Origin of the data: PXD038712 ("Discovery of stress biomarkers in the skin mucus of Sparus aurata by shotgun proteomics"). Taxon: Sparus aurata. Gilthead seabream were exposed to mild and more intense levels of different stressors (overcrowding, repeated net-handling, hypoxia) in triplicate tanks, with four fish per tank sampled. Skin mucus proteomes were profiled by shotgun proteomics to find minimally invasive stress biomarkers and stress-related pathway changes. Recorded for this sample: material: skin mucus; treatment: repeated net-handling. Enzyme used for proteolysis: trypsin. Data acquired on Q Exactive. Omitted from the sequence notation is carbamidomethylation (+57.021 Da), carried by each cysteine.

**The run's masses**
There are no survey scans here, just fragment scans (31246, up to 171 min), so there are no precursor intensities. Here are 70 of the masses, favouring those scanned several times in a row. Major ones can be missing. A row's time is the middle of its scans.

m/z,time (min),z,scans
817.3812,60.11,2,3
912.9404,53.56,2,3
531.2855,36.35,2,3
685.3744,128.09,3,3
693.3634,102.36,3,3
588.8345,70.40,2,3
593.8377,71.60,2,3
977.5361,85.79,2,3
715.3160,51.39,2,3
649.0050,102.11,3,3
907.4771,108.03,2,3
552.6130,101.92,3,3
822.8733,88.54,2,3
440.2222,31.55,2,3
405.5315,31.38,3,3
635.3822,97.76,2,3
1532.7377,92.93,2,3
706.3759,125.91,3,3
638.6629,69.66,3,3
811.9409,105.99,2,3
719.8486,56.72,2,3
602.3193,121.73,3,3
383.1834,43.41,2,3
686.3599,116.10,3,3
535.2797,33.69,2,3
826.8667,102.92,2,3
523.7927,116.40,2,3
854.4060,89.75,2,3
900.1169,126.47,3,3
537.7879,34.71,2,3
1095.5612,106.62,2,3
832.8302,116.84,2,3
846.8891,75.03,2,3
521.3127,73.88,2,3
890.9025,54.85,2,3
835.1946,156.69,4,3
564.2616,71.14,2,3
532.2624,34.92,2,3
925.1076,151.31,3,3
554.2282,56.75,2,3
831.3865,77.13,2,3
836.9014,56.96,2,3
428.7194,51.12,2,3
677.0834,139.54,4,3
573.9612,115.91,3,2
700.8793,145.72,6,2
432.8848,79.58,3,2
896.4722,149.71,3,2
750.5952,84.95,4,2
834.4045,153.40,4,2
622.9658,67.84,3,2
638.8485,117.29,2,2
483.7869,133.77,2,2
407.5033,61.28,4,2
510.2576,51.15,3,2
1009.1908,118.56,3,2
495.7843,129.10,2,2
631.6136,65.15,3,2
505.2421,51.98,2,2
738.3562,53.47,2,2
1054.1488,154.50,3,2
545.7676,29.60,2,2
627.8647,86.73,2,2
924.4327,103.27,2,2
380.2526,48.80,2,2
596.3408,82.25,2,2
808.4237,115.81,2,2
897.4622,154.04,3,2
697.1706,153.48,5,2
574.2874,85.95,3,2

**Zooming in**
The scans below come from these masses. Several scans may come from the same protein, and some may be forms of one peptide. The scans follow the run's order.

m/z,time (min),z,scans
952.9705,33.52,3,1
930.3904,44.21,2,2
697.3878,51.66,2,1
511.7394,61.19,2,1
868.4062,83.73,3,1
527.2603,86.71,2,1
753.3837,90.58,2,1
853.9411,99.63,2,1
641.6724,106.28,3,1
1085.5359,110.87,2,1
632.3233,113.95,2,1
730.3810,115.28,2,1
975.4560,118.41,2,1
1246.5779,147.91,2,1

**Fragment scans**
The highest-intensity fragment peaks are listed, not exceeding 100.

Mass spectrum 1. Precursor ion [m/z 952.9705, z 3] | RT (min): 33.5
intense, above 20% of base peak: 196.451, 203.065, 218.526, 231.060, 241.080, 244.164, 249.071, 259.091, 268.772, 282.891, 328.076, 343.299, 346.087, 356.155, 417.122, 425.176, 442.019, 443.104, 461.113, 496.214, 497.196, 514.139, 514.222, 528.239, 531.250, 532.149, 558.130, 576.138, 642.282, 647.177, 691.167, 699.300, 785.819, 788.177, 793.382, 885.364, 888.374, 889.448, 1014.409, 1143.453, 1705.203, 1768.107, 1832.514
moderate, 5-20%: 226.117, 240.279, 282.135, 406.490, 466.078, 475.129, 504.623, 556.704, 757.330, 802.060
Putative peptide: not identified

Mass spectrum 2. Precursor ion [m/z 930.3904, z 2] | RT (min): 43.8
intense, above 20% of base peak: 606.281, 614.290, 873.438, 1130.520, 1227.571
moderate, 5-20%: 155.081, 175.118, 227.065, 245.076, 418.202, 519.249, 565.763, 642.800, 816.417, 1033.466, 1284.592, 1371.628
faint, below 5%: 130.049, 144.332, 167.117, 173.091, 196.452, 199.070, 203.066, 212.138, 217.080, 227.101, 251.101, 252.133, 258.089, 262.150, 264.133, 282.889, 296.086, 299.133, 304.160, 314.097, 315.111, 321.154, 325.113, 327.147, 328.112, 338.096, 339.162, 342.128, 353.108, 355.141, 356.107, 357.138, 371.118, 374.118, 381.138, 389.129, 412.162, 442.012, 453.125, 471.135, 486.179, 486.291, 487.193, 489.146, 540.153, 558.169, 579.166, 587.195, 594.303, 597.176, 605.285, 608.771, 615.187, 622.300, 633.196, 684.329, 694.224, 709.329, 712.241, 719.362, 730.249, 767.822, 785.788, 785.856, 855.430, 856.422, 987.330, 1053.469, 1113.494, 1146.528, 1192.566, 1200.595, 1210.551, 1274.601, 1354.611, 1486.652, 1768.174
Putative peptide: EDEDSGPPCGPISTNER [99%]
Protein: Proteasome activator complex subunit 1 (PSME1, A0A671VJZ2)
Ion assignments: 155.081: int(GP), 175.118: y1, 203.066: int(DS), 217.080: a2, 227.065: b2-H2O, 245.076: b2, 252.133: int(GPP), 258.089: int(PC), 304.160: y2, 315.111: int(PCG), 339.162: int(SGPP), 355.141: int(PPC), 356.107: b3-H2O, 357.138: int(DSGP), 374.118: b3, 389.129: int(EDSG), 412.162: int(GPPC), 418.202: y3, 471.135: b4-H2O, 489.146: b4, 519.249: y4, 558.169: b5-H2O, 565.763: y10(2+), 605.285: y11-H2O(2+), 606.281: y5, 614.290: y11(2+), 615.187: b6-H2O, 622.300: int(PPCGPI), 633.196: b6, 642.800: y12(2+), 712.241: b7-H2O, 719.362: y6, 730.249: b7, 816.417: y7, 855.430: y8-H2O, 873.438: y8, 987.330: b9, 1033.466: y9, 1113.494: y10-NH3, 1130.520: y10, 1210.551: y11-NH3, 1227.571: y11, 1284.592: y12, 1371.628: y13, 1486.652: y14

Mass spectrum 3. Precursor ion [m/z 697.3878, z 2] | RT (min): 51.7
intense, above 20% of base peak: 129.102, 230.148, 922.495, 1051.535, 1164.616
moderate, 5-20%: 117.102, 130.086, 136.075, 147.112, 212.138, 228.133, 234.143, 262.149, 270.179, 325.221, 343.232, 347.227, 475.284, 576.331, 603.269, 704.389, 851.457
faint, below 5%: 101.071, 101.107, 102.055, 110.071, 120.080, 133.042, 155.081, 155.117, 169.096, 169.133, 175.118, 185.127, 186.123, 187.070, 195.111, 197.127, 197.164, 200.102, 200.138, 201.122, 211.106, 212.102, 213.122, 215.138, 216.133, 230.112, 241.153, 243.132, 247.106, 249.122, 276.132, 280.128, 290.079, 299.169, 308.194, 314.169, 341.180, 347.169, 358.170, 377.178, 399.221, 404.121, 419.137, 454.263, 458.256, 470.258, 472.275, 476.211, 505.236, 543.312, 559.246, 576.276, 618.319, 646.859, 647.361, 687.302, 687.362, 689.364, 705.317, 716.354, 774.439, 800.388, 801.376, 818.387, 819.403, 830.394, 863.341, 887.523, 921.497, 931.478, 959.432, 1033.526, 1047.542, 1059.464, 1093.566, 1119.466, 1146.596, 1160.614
Putative peptide: TKIEAFQTQISK [99%]
Protein: Proteasome activator complex subunit 1 (PSME1, A0A671VJZ2)
Ion assignments: 101.071: imm Q, 101.107: imm K, 102.055: imm E, 120.080: imm F, 129.102: y1-H2O, 130.086: y1-NH3, 147.112: y1, 201.122: int(IS), 212.102: int(QT-H2O), 212.138: b2-H2O, 213.122: b2-NH3, 215.138: int(IE-CO), 216.133: y2-H2O, 230.112: int(QT), 230.148: b2, 234.143: y2, 243.132: int(IE), 276.132: int(FQ), 314.169: int(IEA), 325.221: b3-H2O, 343.232: b3, 347.169: int(AFQ), 347.227: y3, 358.170: int(QTQ), 454.263: b4-H2O, 458.256: y4-NH3, 472.275: b4, 475.284: y4, 476.211: int(EAFQ), 505.236: int(FQTQ), 543.312: b5, 576.331: y5, 646.859: y11(2+), 647.361: y11(2+) iso1, 687.362: y6-NH3, 704.389: y6, 851.457: y7, 922.495: y8, 1033.526: y9-H2O, 1047.542: b9, 1051.535: y9, 1160.614: b10, 1164.616: y10
Looks chimeric with: EFCENLPEDSR (2+, m/z 698.29): 175.118: y1, 262.149: y2, 377.178: y3, 603.269: y5, 716.354: y6, 830.394: y7, 959.432: y8, 1119.466: y9

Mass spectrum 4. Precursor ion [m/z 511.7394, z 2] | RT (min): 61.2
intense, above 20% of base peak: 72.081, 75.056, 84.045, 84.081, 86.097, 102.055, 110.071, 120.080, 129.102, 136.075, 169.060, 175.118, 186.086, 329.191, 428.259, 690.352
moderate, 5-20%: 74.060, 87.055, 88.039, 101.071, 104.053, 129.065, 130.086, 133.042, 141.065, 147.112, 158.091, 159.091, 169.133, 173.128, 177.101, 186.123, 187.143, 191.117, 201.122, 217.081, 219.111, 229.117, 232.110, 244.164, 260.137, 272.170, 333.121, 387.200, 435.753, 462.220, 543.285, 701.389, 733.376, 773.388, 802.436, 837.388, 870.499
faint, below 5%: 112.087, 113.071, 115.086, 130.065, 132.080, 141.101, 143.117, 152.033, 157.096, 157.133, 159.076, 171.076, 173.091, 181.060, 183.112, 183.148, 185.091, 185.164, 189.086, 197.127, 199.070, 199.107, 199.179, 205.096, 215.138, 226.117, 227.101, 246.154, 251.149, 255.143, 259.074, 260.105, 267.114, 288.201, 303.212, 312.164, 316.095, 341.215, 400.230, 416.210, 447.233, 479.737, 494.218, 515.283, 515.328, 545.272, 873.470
Putative peptide: GQM[Oxidation]FDVGPR [99%]
Protein: Mitogen-activated protein kinase (MAPK3, A0A671UCI2)
Ion assignments: 72.081: imm V, 84.045: imm Q-NH3, 88.039: imm D, 101.071: imm Q, 104.053: imm M, 112.087: imm R-NH3, 120.080: imm F, 158.091: a2, 169.060: b2-NH3, 175.118: y1, 186.086: b2, 255.143: y2-NH3, 272.170: y2, 312.164: y3-NH3, 316.095: b3-NH3, 329.191: y3, 333.121: b3, 428.259: y4, 479.737: parent-CH4SO(2+), 543.285: y5, 690.352: y6, 773.388: y7-CH4SO, 837.388: y7
Looks chimeric with: FATGENILR (2+, m/z 510.78): 219.111: b2, 288.201: y2, 515.328: y4, 701.389: y6, 802.436: y7, 873.470: y8

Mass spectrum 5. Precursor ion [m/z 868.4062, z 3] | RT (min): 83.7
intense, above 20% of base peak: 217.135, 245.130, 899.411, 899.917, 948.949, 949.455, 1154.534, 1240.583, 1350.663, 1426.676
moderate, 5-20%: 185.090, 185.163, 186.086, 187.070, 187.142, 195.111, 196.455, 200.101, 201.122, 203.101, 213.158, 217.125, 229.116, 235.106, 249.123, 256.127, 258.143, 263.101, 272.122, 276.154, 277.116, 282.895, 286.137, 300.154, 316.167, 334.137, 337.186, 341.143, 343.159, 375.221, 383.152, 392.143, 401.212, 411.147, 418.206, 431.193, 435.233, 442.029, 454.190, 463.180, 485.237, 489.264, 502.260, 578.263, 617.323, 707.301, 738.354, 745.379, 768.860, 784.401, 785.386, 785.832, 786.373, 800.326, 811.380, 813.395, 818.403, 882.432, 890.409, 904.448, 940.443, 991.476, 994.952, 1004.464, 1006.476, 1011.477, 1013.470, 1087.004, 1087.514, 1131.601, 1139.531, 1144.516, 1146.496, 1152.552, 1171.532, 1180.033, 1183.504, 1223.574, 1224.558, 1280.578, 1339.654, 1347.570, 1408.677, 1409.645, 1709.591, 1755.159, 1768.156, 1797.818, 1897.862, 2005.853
Putative peptide: MLADFEVGDAQSVTQEHQQNVEK [99%]
Protein: Conserved oligomeric Golgi complex subunit 4 (COG4, A0A671UC72)
Ion assignments: 187.070: int(AD), 200.101: int(AQ), 201.122: int(VT), 217.135: a2, 229.116: int(EV), 235.106: int(DF-CO), 245.130: b2, 249.123: int(FE-CO), 258.143: y2-H2O, 263.101: int(DF), 272.122: int(VGD), 276.154: y2, 277.116: int(FE), 286.137: int(EVG), 300.154: int(LAD), 316.167: b3, 334.137: int(ADF), 343.159: int(NVE), 375.221: y3, 392.143: int(DFE), 431.193: b4, 463.180: int(ADFE), 489.264: y4, 578.263: b5, 617.323: y5, 707.301: b6, 745.379: y6, 813.395: y14(2+), 882.432: y7, 890.409: y16-H2O(2+), 899.411: y16(2+), 899.917: y16(2+) iso1, 940.443: y17-NH3(2+), 948.949: y17(2+), 949.455: y17(2+) iso1, 1004.464: y18-H2O(2+), 1011.477: y8, 1013.470: y18(2+), 1087.004: y19(2+), 1087.514: y19(2+) iso1, 1139.531: y9, 1144.516: y20(2+), 1171.532: y21-NH3(2+), 1180.033: y21(2+), 1240.583: y10, 1339.654: y11, 1408.677: y12-H2O, 1409.645: y12-NH3, 1426.676: y12, 1797.818: y16

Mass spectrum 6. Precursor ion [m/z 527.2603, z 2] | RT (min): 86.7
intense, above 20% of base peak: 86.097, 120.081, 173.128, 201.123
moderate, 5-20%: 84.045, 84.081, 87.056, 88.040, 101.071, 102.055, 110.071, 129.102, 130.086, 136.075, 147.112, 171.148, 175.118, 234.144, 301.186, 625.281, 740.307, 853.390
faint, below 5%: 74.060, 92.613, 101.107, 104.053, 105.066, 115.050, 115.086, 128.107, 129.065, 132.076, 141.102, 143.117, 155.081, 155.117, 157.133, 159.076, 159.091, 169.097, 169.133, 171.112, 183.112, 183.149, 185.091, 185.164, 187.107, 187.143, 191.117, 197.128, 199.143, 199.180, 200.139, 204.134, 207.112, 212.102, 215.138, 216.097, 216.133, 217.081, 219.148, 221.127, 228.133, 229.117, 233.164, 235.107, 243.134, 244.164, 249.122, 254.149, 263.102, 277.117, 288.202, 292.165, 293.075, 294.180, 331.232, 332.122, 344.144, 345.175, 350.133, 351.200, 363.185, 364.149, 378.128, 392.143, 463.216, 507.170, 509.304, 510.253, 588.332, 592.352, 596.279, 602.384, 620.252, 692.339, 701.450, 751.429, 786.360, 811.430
Putative peptide: SIIDDFESK [99%]
Protein: WAS/WASL interacting protein family member 2 (WIPF2, A0A671TT95)
Ion assignments: 84.045: imm E-H2O, 84.081: imm K-NH3, 86.097: imm L/I, 88.040: imm D, 101.107: imm K, 102.055: imm E, 120.081: imm F, 129.102: y1-H2O, 130.086: y1-NH3, 147.112: y1, 173.128: a2, 183.112: b2-H2O, 201.123: b2, 216.133: y2-H2O, 217.081: int(ES), 229.117: int(ID), 234.144: y2, 235.107: int(DF-CO), 249.122: int(FE-CO), 263.102: int(DF), 277.117: int(FE), 344.144: int(IDD), 345.175: y3-H2O, 363.185: y3, 364.149: int(FES), 378.128: int(DDF), 392.143: int(DFE), 507.170: int(DDFE), 510.253: y4, 625.281: y5, 740.307: y6, 853.390: y7

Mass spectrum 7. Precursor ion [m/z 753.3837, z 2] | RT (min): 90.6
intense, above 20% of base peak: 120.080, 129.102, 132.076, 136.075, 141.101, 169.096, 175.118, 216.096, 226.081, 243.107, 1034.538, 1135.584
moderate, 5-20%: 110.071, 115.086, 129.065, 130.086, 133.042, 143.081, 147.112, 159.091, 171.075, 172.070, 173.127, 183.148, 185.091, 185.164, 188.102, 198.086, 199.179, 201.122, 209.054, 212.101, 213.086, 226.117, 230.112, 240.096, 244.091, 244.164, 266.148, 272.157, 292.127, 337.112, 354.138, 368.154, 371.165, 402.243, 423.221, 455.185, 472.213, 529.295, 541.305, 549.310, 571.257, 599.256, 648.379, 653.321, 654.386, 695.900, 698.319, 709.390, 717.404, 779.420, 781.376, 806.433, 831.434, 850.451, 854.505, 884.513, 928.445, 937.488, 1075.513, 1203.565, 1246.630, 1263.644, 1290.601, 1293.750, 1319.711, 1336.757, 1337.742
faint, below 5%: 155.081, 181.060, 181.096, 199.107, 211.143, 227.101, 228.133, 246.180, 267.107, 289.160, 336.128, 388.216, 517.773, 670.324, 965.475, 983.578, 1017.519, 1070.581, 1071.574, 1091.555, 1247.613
Putative peptide: NQQTPSAMVFLNR [99%]
Protein: Rab11 family-interacting protein 1-like (rab11fip1a, A0A671U9P5)
Ion assignments: 120.080: imm F, 175.118: y1, 226.081: b2-NH3, 243.107: b2, 289.160: y2, 354.138: b3-NH3, 371.165: b3, 402.243: y3, 455.185: b4-NH3, 472.213: b4, 517.773: y9(2+), 549.310: y4, 648.379: y5, 779.420: y6, 850.451: y7, 937.488: y8, 1017.519: y9-NH3, 1034.538: y9, 1135.584: y10, 1263.644: y11

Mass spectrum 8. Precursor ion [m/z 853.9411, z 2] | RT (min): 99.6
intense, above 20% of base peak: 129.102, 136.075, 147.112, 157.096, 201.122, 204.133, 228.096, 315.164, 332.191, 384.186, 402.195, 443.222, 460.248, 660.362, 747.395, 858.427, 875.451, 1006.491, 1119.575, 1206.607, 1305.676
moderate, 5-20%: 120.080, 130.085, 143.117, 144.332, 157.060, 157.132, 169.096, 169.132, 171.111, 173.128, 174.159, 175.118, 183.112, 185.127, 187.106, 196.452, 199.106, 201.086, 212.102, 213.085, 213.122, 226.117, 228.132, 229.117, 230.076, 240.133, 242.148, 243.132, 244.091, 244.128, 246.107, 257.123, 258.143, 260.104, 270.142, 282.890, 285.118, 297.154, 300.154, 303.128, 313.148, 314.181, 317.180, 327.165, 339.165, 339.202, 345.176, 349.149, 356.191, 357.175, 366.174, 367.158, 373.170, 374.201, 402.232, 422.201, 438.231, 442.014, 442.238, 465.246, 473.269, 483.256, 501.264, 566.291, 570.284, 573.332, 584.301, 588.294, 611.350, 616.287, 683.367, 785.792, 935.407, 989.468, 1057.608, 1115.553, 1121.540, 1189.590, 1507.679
Putative peptide: GVSSAVSLMQSSLQQGK [99%]
Protein: Conserved oligomeric Golgi complex subunit 4 (COG4, A0A671UC72)
Ion assignments: 129.102: a2, 130.085: y1-NH3, 143.117: int(AV-CO), 147.112: y1, 157.096: b2, 171.111: int(AV), 173.128: int(SL-CO), 183.112: int(SL-H2O), 187.106: y2-NH3, 201.122: int(SL), 204.133: y2, 226.117: b3-H2O, 228.096: int(SSA-H2O), 240.133: int(SAV-H2O), 242.148: int(LQ), 244.128: b3, 246.107: int(SSA), 257.123: int(QQ), 258.143: int(SAV), 260.104: int(MQ), 285.118: int(QSS-H2O), 303.128: int(QSS), 313.148: b4-H2O, 314.181: y3-H2O, 315.164: y3-NH3, 332.191: y3, 345.176: int(VSSA), 374.201: a5, 384.186: b5-H2O, 402.195: b5, 438.231: y8(2+), 442.238: y4-H2O, 443.222: y4-NH3, 460.248: y4, 473.269: a6, 483.256: b6-H2O, 501.264: b6, 570.284: b7-H2O, 573.332: y5, 588.294: b7, 660.362: y6, 683.367: b8-H2O, 747.395: y7, 858.427: y8-NH3, 875.451: y8, 989.468: y9-NH3, 1006.491: y9, 1119.575: y10, 1189.590: y11-NH3, 1206.607: y11, 1305.676: y12

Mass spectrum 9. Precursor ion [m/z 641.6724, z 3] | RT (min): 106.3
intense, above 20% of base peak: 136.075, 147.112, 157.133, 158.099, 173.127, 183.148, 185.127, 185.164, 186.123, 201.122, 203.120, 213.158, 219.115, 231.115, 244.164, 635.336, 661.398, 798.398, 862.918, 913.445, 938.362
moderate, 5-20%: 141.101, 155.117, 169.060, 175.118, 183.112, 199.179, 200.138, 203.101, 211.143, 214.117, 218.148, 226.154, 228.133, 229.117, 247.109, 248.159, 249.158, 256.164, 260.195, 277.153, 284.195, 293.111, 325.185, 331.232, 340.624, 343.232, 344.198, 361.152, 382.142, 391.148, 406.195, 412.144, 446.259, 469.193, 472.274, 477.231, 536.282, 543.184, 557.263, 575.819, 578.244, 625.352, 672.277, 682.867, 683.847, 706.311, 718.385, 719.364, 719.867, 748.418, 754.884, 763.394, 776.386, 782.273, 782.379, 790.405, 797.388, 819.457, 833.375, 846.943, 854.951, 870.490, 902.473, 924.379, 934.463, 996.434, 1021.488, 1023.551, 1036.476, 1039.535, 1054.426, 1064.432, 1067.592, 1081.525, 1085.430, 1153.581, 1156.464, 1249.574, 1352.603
Putative peptide: MVLAAAGGVNHDELVDLAK [99%]
Protein: Mitochondrial-processing peptidase subunit beta (UQCRC1, A0A671VLZ9)
Ion assignments: 147.112: y1, 200.138: y2-H2O, 201.122: y2-NH3, 203.120: a2, 214.117: int(AAA), 218.148: y2, 231.115: b2, 256.164: int(LAA), 284.195: int(VLA), 331.232: y3, 344.198: b3, 446.259: y4, 683.847: y13(2+), 719.364: y14(2+), 719.867: y14(2+) iso1, 754.884: y15(2+), 790.405: y16(2+), 846.943: y17(2+), 902.473: y8, 1039.535: y9, 1153.581: y10
Looks chimeric with: QGEDMHTVGFAIYEVPK (3+, m/z 640.98): 244.164: y2, 343.232: y3, 472.274: y4, 635.336: y5, 748.418: y6, 819.457: y7

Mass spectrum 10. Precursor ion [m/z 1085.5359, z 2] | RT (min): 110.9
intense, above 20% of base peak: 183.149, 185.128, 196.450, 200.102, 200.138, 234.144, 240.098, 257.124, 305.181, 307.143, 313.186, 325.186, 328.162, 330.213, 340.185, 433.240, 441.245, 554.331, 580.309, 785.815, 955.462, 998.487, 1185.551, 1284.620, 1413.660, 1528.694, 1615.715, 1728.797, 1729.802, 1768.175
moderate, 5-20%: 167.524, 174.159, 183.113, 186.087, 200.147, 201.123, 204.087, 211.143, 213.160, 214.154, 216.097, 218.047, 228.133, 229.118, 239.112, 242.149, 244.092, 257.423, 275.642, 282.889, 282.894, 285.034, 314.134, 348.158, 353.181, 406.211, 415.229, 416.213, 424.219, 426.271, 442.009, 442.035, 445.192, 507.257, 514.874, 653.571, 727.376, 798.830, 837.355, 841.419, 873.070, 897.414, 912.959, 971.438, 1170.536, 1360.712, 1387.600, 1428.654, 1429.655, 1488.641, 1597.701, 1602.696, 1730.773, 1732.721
Putative peptide: no reliable match

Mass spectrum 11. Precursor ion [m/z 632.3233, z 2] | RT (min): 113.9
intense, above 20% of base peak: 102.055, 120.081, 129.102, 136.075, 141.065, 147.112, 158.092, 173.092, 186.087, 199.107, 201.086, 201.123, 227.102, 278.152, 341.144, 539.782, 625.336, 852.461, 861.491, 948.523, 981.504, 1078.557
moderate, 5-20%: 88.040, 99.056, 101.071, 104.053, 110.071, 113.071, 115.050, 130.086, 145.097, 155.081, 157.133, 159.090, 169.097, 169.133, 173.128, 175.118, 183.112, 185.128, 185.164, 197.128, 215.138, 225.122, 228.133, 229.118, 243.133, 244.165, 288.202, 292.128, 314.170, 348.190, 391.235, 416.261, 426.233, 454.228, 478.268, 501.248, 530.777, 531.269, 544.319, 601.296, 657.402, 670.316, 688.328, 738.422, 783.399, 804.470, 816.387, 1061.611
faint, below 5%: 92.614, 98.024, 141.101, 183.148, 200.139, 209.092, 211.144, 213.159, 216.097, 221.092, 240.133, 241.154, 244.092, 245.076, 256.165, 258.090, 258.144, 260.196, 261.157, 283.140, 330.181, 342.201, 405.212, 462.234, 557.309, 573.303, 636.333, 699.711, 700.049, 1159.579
Putative peptide: NAPENLFSIMK [99%]
Protein: Calpain 9 (CAPN9, A0A671TLG5)
Ion assignments: 102.055: imm E, 104.053: imm M, 120.081: imm F, 129.102: y1-H2O, 130.086: y1-NH3, 147.112: y1, 158.092: a2, 186.087: b2, 278.152: y2, 283.140: b3, 330.181: int(LFS-H2O), 341.144: int(PEN), 348.190: int(LFS), 391.235: y3, 454.228: int(PENL), 462.234: int(NLFS), 478.268: y4, 530.777: y9-H2O(2+), 531.269: y9-NH3(2+), 539.782: y9(2+), 601.296: int(PENLF), 625.336: y5, 688.328: int(PENLFS), 738.422: y6, 852.461: y7, 981.504: y8, 1078.557: y9

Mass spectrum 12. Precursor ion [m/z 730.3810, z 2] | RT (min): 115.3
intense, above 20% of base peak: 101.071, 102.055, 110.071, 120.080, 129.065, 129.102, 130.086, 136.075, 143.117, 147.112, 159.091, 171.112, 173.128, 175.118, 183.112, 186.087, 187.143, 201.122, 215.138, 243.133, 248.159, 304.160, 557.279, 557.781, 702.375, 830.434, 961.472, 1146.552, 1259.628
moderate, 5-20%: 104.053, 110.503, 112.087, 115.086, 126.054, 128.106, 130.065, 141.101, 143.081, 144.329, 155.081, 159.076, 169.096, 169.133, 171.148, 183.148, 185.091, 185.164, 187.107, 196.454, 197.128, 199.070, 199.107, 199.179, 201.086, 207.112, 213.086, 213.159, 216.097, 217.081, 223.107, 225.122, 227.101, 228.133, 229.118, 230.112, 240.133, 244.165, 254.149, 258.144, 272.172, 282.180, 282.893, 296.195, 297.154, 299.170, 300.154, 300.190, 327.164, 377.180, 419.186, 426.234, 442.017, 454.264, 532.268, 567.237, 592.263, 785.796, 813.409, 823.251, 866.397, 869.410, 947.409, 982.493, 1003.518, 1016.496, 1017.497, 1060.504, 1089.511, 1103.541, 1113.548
Putative peptide: VTLGQMQGLLDER [99%]
Protein: [Pyruvate dehydrogenase [acetyl-transferring]]-phosphatase 1, mitochondrial (PDP1, A0A671UHC1)
Ion assignments: 101.071: imm Q, 102.055: imm E, 104.053: imm M, 112.087: imm R-NH3, 173.128: a2, 175.118: y1, 183.112: b2-H2O, 201.122: b2, 296.195: b3-H2O, 299.170: int(LGQ), 304.160: y2, 419.186: y3, 532.268: y4, 702.375: y6, 813.409: y7-NH3, 830.434: y7, 961.472: y8, 1146.552: y10, 1259.628: y11

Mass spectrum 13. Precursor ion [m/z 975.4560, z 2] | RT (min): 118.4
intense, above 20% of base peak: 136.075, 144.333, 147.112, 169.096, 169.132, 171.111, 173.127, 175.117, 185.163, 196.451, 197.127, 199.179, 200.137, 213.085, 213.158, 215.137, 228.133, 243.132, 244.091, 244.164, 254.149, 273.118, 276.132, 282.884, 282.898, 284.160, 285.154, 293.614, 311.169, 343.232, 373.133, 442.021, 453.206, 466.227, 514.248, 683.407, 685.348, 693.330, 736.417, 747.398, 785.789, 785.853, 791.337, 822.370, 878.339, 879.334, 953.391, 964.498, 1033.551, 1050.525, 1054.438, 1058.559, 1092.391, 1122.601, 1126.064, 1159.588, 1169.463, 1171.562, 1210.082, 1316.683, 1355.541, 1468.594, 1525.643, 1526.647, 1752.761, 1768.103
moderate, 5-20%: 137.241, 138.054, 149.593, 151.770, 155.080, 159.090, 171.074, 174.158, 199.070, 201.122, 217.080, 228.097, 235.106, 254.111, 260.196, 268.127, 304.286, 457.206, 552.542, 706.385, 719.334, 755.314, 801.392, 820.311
Putative peptide: unassigned

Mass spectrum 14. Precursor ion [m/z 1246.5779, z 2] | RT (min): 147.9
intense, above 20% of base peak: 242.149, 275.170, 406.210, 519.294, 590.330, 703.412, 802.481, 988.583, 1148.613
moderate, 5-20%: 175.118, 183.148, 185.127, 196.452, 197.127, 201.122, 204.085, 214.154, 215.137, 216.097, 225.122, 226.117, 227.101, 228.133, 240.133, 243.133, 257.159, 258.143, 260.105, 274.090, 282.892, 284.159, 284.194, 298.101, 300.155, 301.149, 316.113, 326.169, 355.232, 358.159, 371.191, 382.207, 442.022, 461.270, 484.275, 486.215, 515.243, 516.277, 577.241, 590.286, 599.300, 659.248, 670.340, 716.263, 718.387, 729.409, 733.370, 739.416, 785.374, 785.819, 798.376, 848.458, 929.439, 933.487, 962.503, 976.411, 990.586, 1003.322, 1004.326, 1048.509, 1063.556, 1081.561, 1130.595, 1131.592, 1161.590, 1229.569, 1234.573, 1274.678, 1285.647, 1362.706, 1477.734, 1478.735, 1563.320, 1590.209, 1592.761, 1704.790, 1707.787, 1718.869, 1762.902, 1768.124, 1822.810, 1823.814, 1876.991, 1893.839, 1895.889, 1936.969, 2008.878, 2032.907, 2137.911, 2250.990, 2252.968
Putative peptide: LQLEDADDDDDVCSVVIALMQK [99%]
Protein: Calpain 9 (CAPN9, A0A671TLG5)
Ion assignments: 185.127: int(IA), 214.154: a2, 215.137: int(LE-CO), 225.122: b2-NH3, 242.149: b2, 243.133: int(LE), 257.159: y2-H2O, 258.143: y2-NH3, 260.105: int(VC), 275.170: y2, 284.194: int(VIA), 298.101: int(EDA-H2O), 316.113: int(EDA), 355.232: b3, 358.159: int(LED), 371.191: int(QLE), 406.210: y3, 484.275: b4, 486.215: int(QLED), 519.294: y4, 590.330: y5, 599.300: b5, 670.340: b6, 703.412: y6, 802.481: y7, 988.583: y9, 1130.595: y10-H2O, 1131.592: y10-NH3, 1148.613: y10, 1362.706: y12, 1477.734: y13, 1592.761: y14, 1707.787: y15, 1822.810: y16, 1823.814: y16 iso1, 1893.839: y17, 2008.878: y18, 2137.911: y19, 2250.990: y20

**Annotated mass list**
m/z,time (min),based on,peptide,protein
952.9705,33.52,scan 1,unassigned,-
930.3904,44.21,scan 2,EDEDSGPPCGPISTNER,PSME1
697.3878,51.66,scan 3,TKIEAFQTQISK,PSME1
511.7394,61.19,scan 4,GQM[Oxidation]FDVGPR,MAPK3
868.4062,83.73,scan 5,MLADFEVGDAQSVTQEHQQNVEK,COG4
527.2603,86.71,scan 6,SIIDDFESK,WIPF2
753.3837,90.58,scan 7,NQQTPSAMVFLNR,rab11fip1a
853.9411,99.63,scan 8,GVSSAVSLMQSSLQQGK,COG4
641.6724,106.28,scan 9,MVLAAAGGVNHDELVDLAK,UQCRC1
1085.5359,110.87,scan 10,unassigned,-
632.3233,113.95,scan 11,NAPENLFSIMK,CAPN9
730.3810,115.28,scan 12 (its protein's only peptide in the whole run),VTLGQMQGLLDER,PDP1 (rests on one peptide)
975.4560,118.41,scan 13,unassigned,-
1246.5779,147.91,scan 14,LQLEDADDDDDVCSVVIALMQK,CAPN9

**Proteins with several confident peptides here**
- Scans 2 and 3: 2 peptides of Proteasome activator complex subunit 1 (PSME1, A0A671VJZ2). These scans cover residues 94-110 and 166-177 of its 250 residues.
- Scans 5 and 8: 2 peptides of Conserved oligomeric Golgi complex subunit 4 (COG4, A0A671UC72). These scans cover residues 369-391 and 501-517 of its 773 residues.
- Scans 11 and 14: 2 peptides of Calpain 9 (CAPN9, A0A671TLG5). These scans cover residues 207-217 and 377-398 of its 685 residues.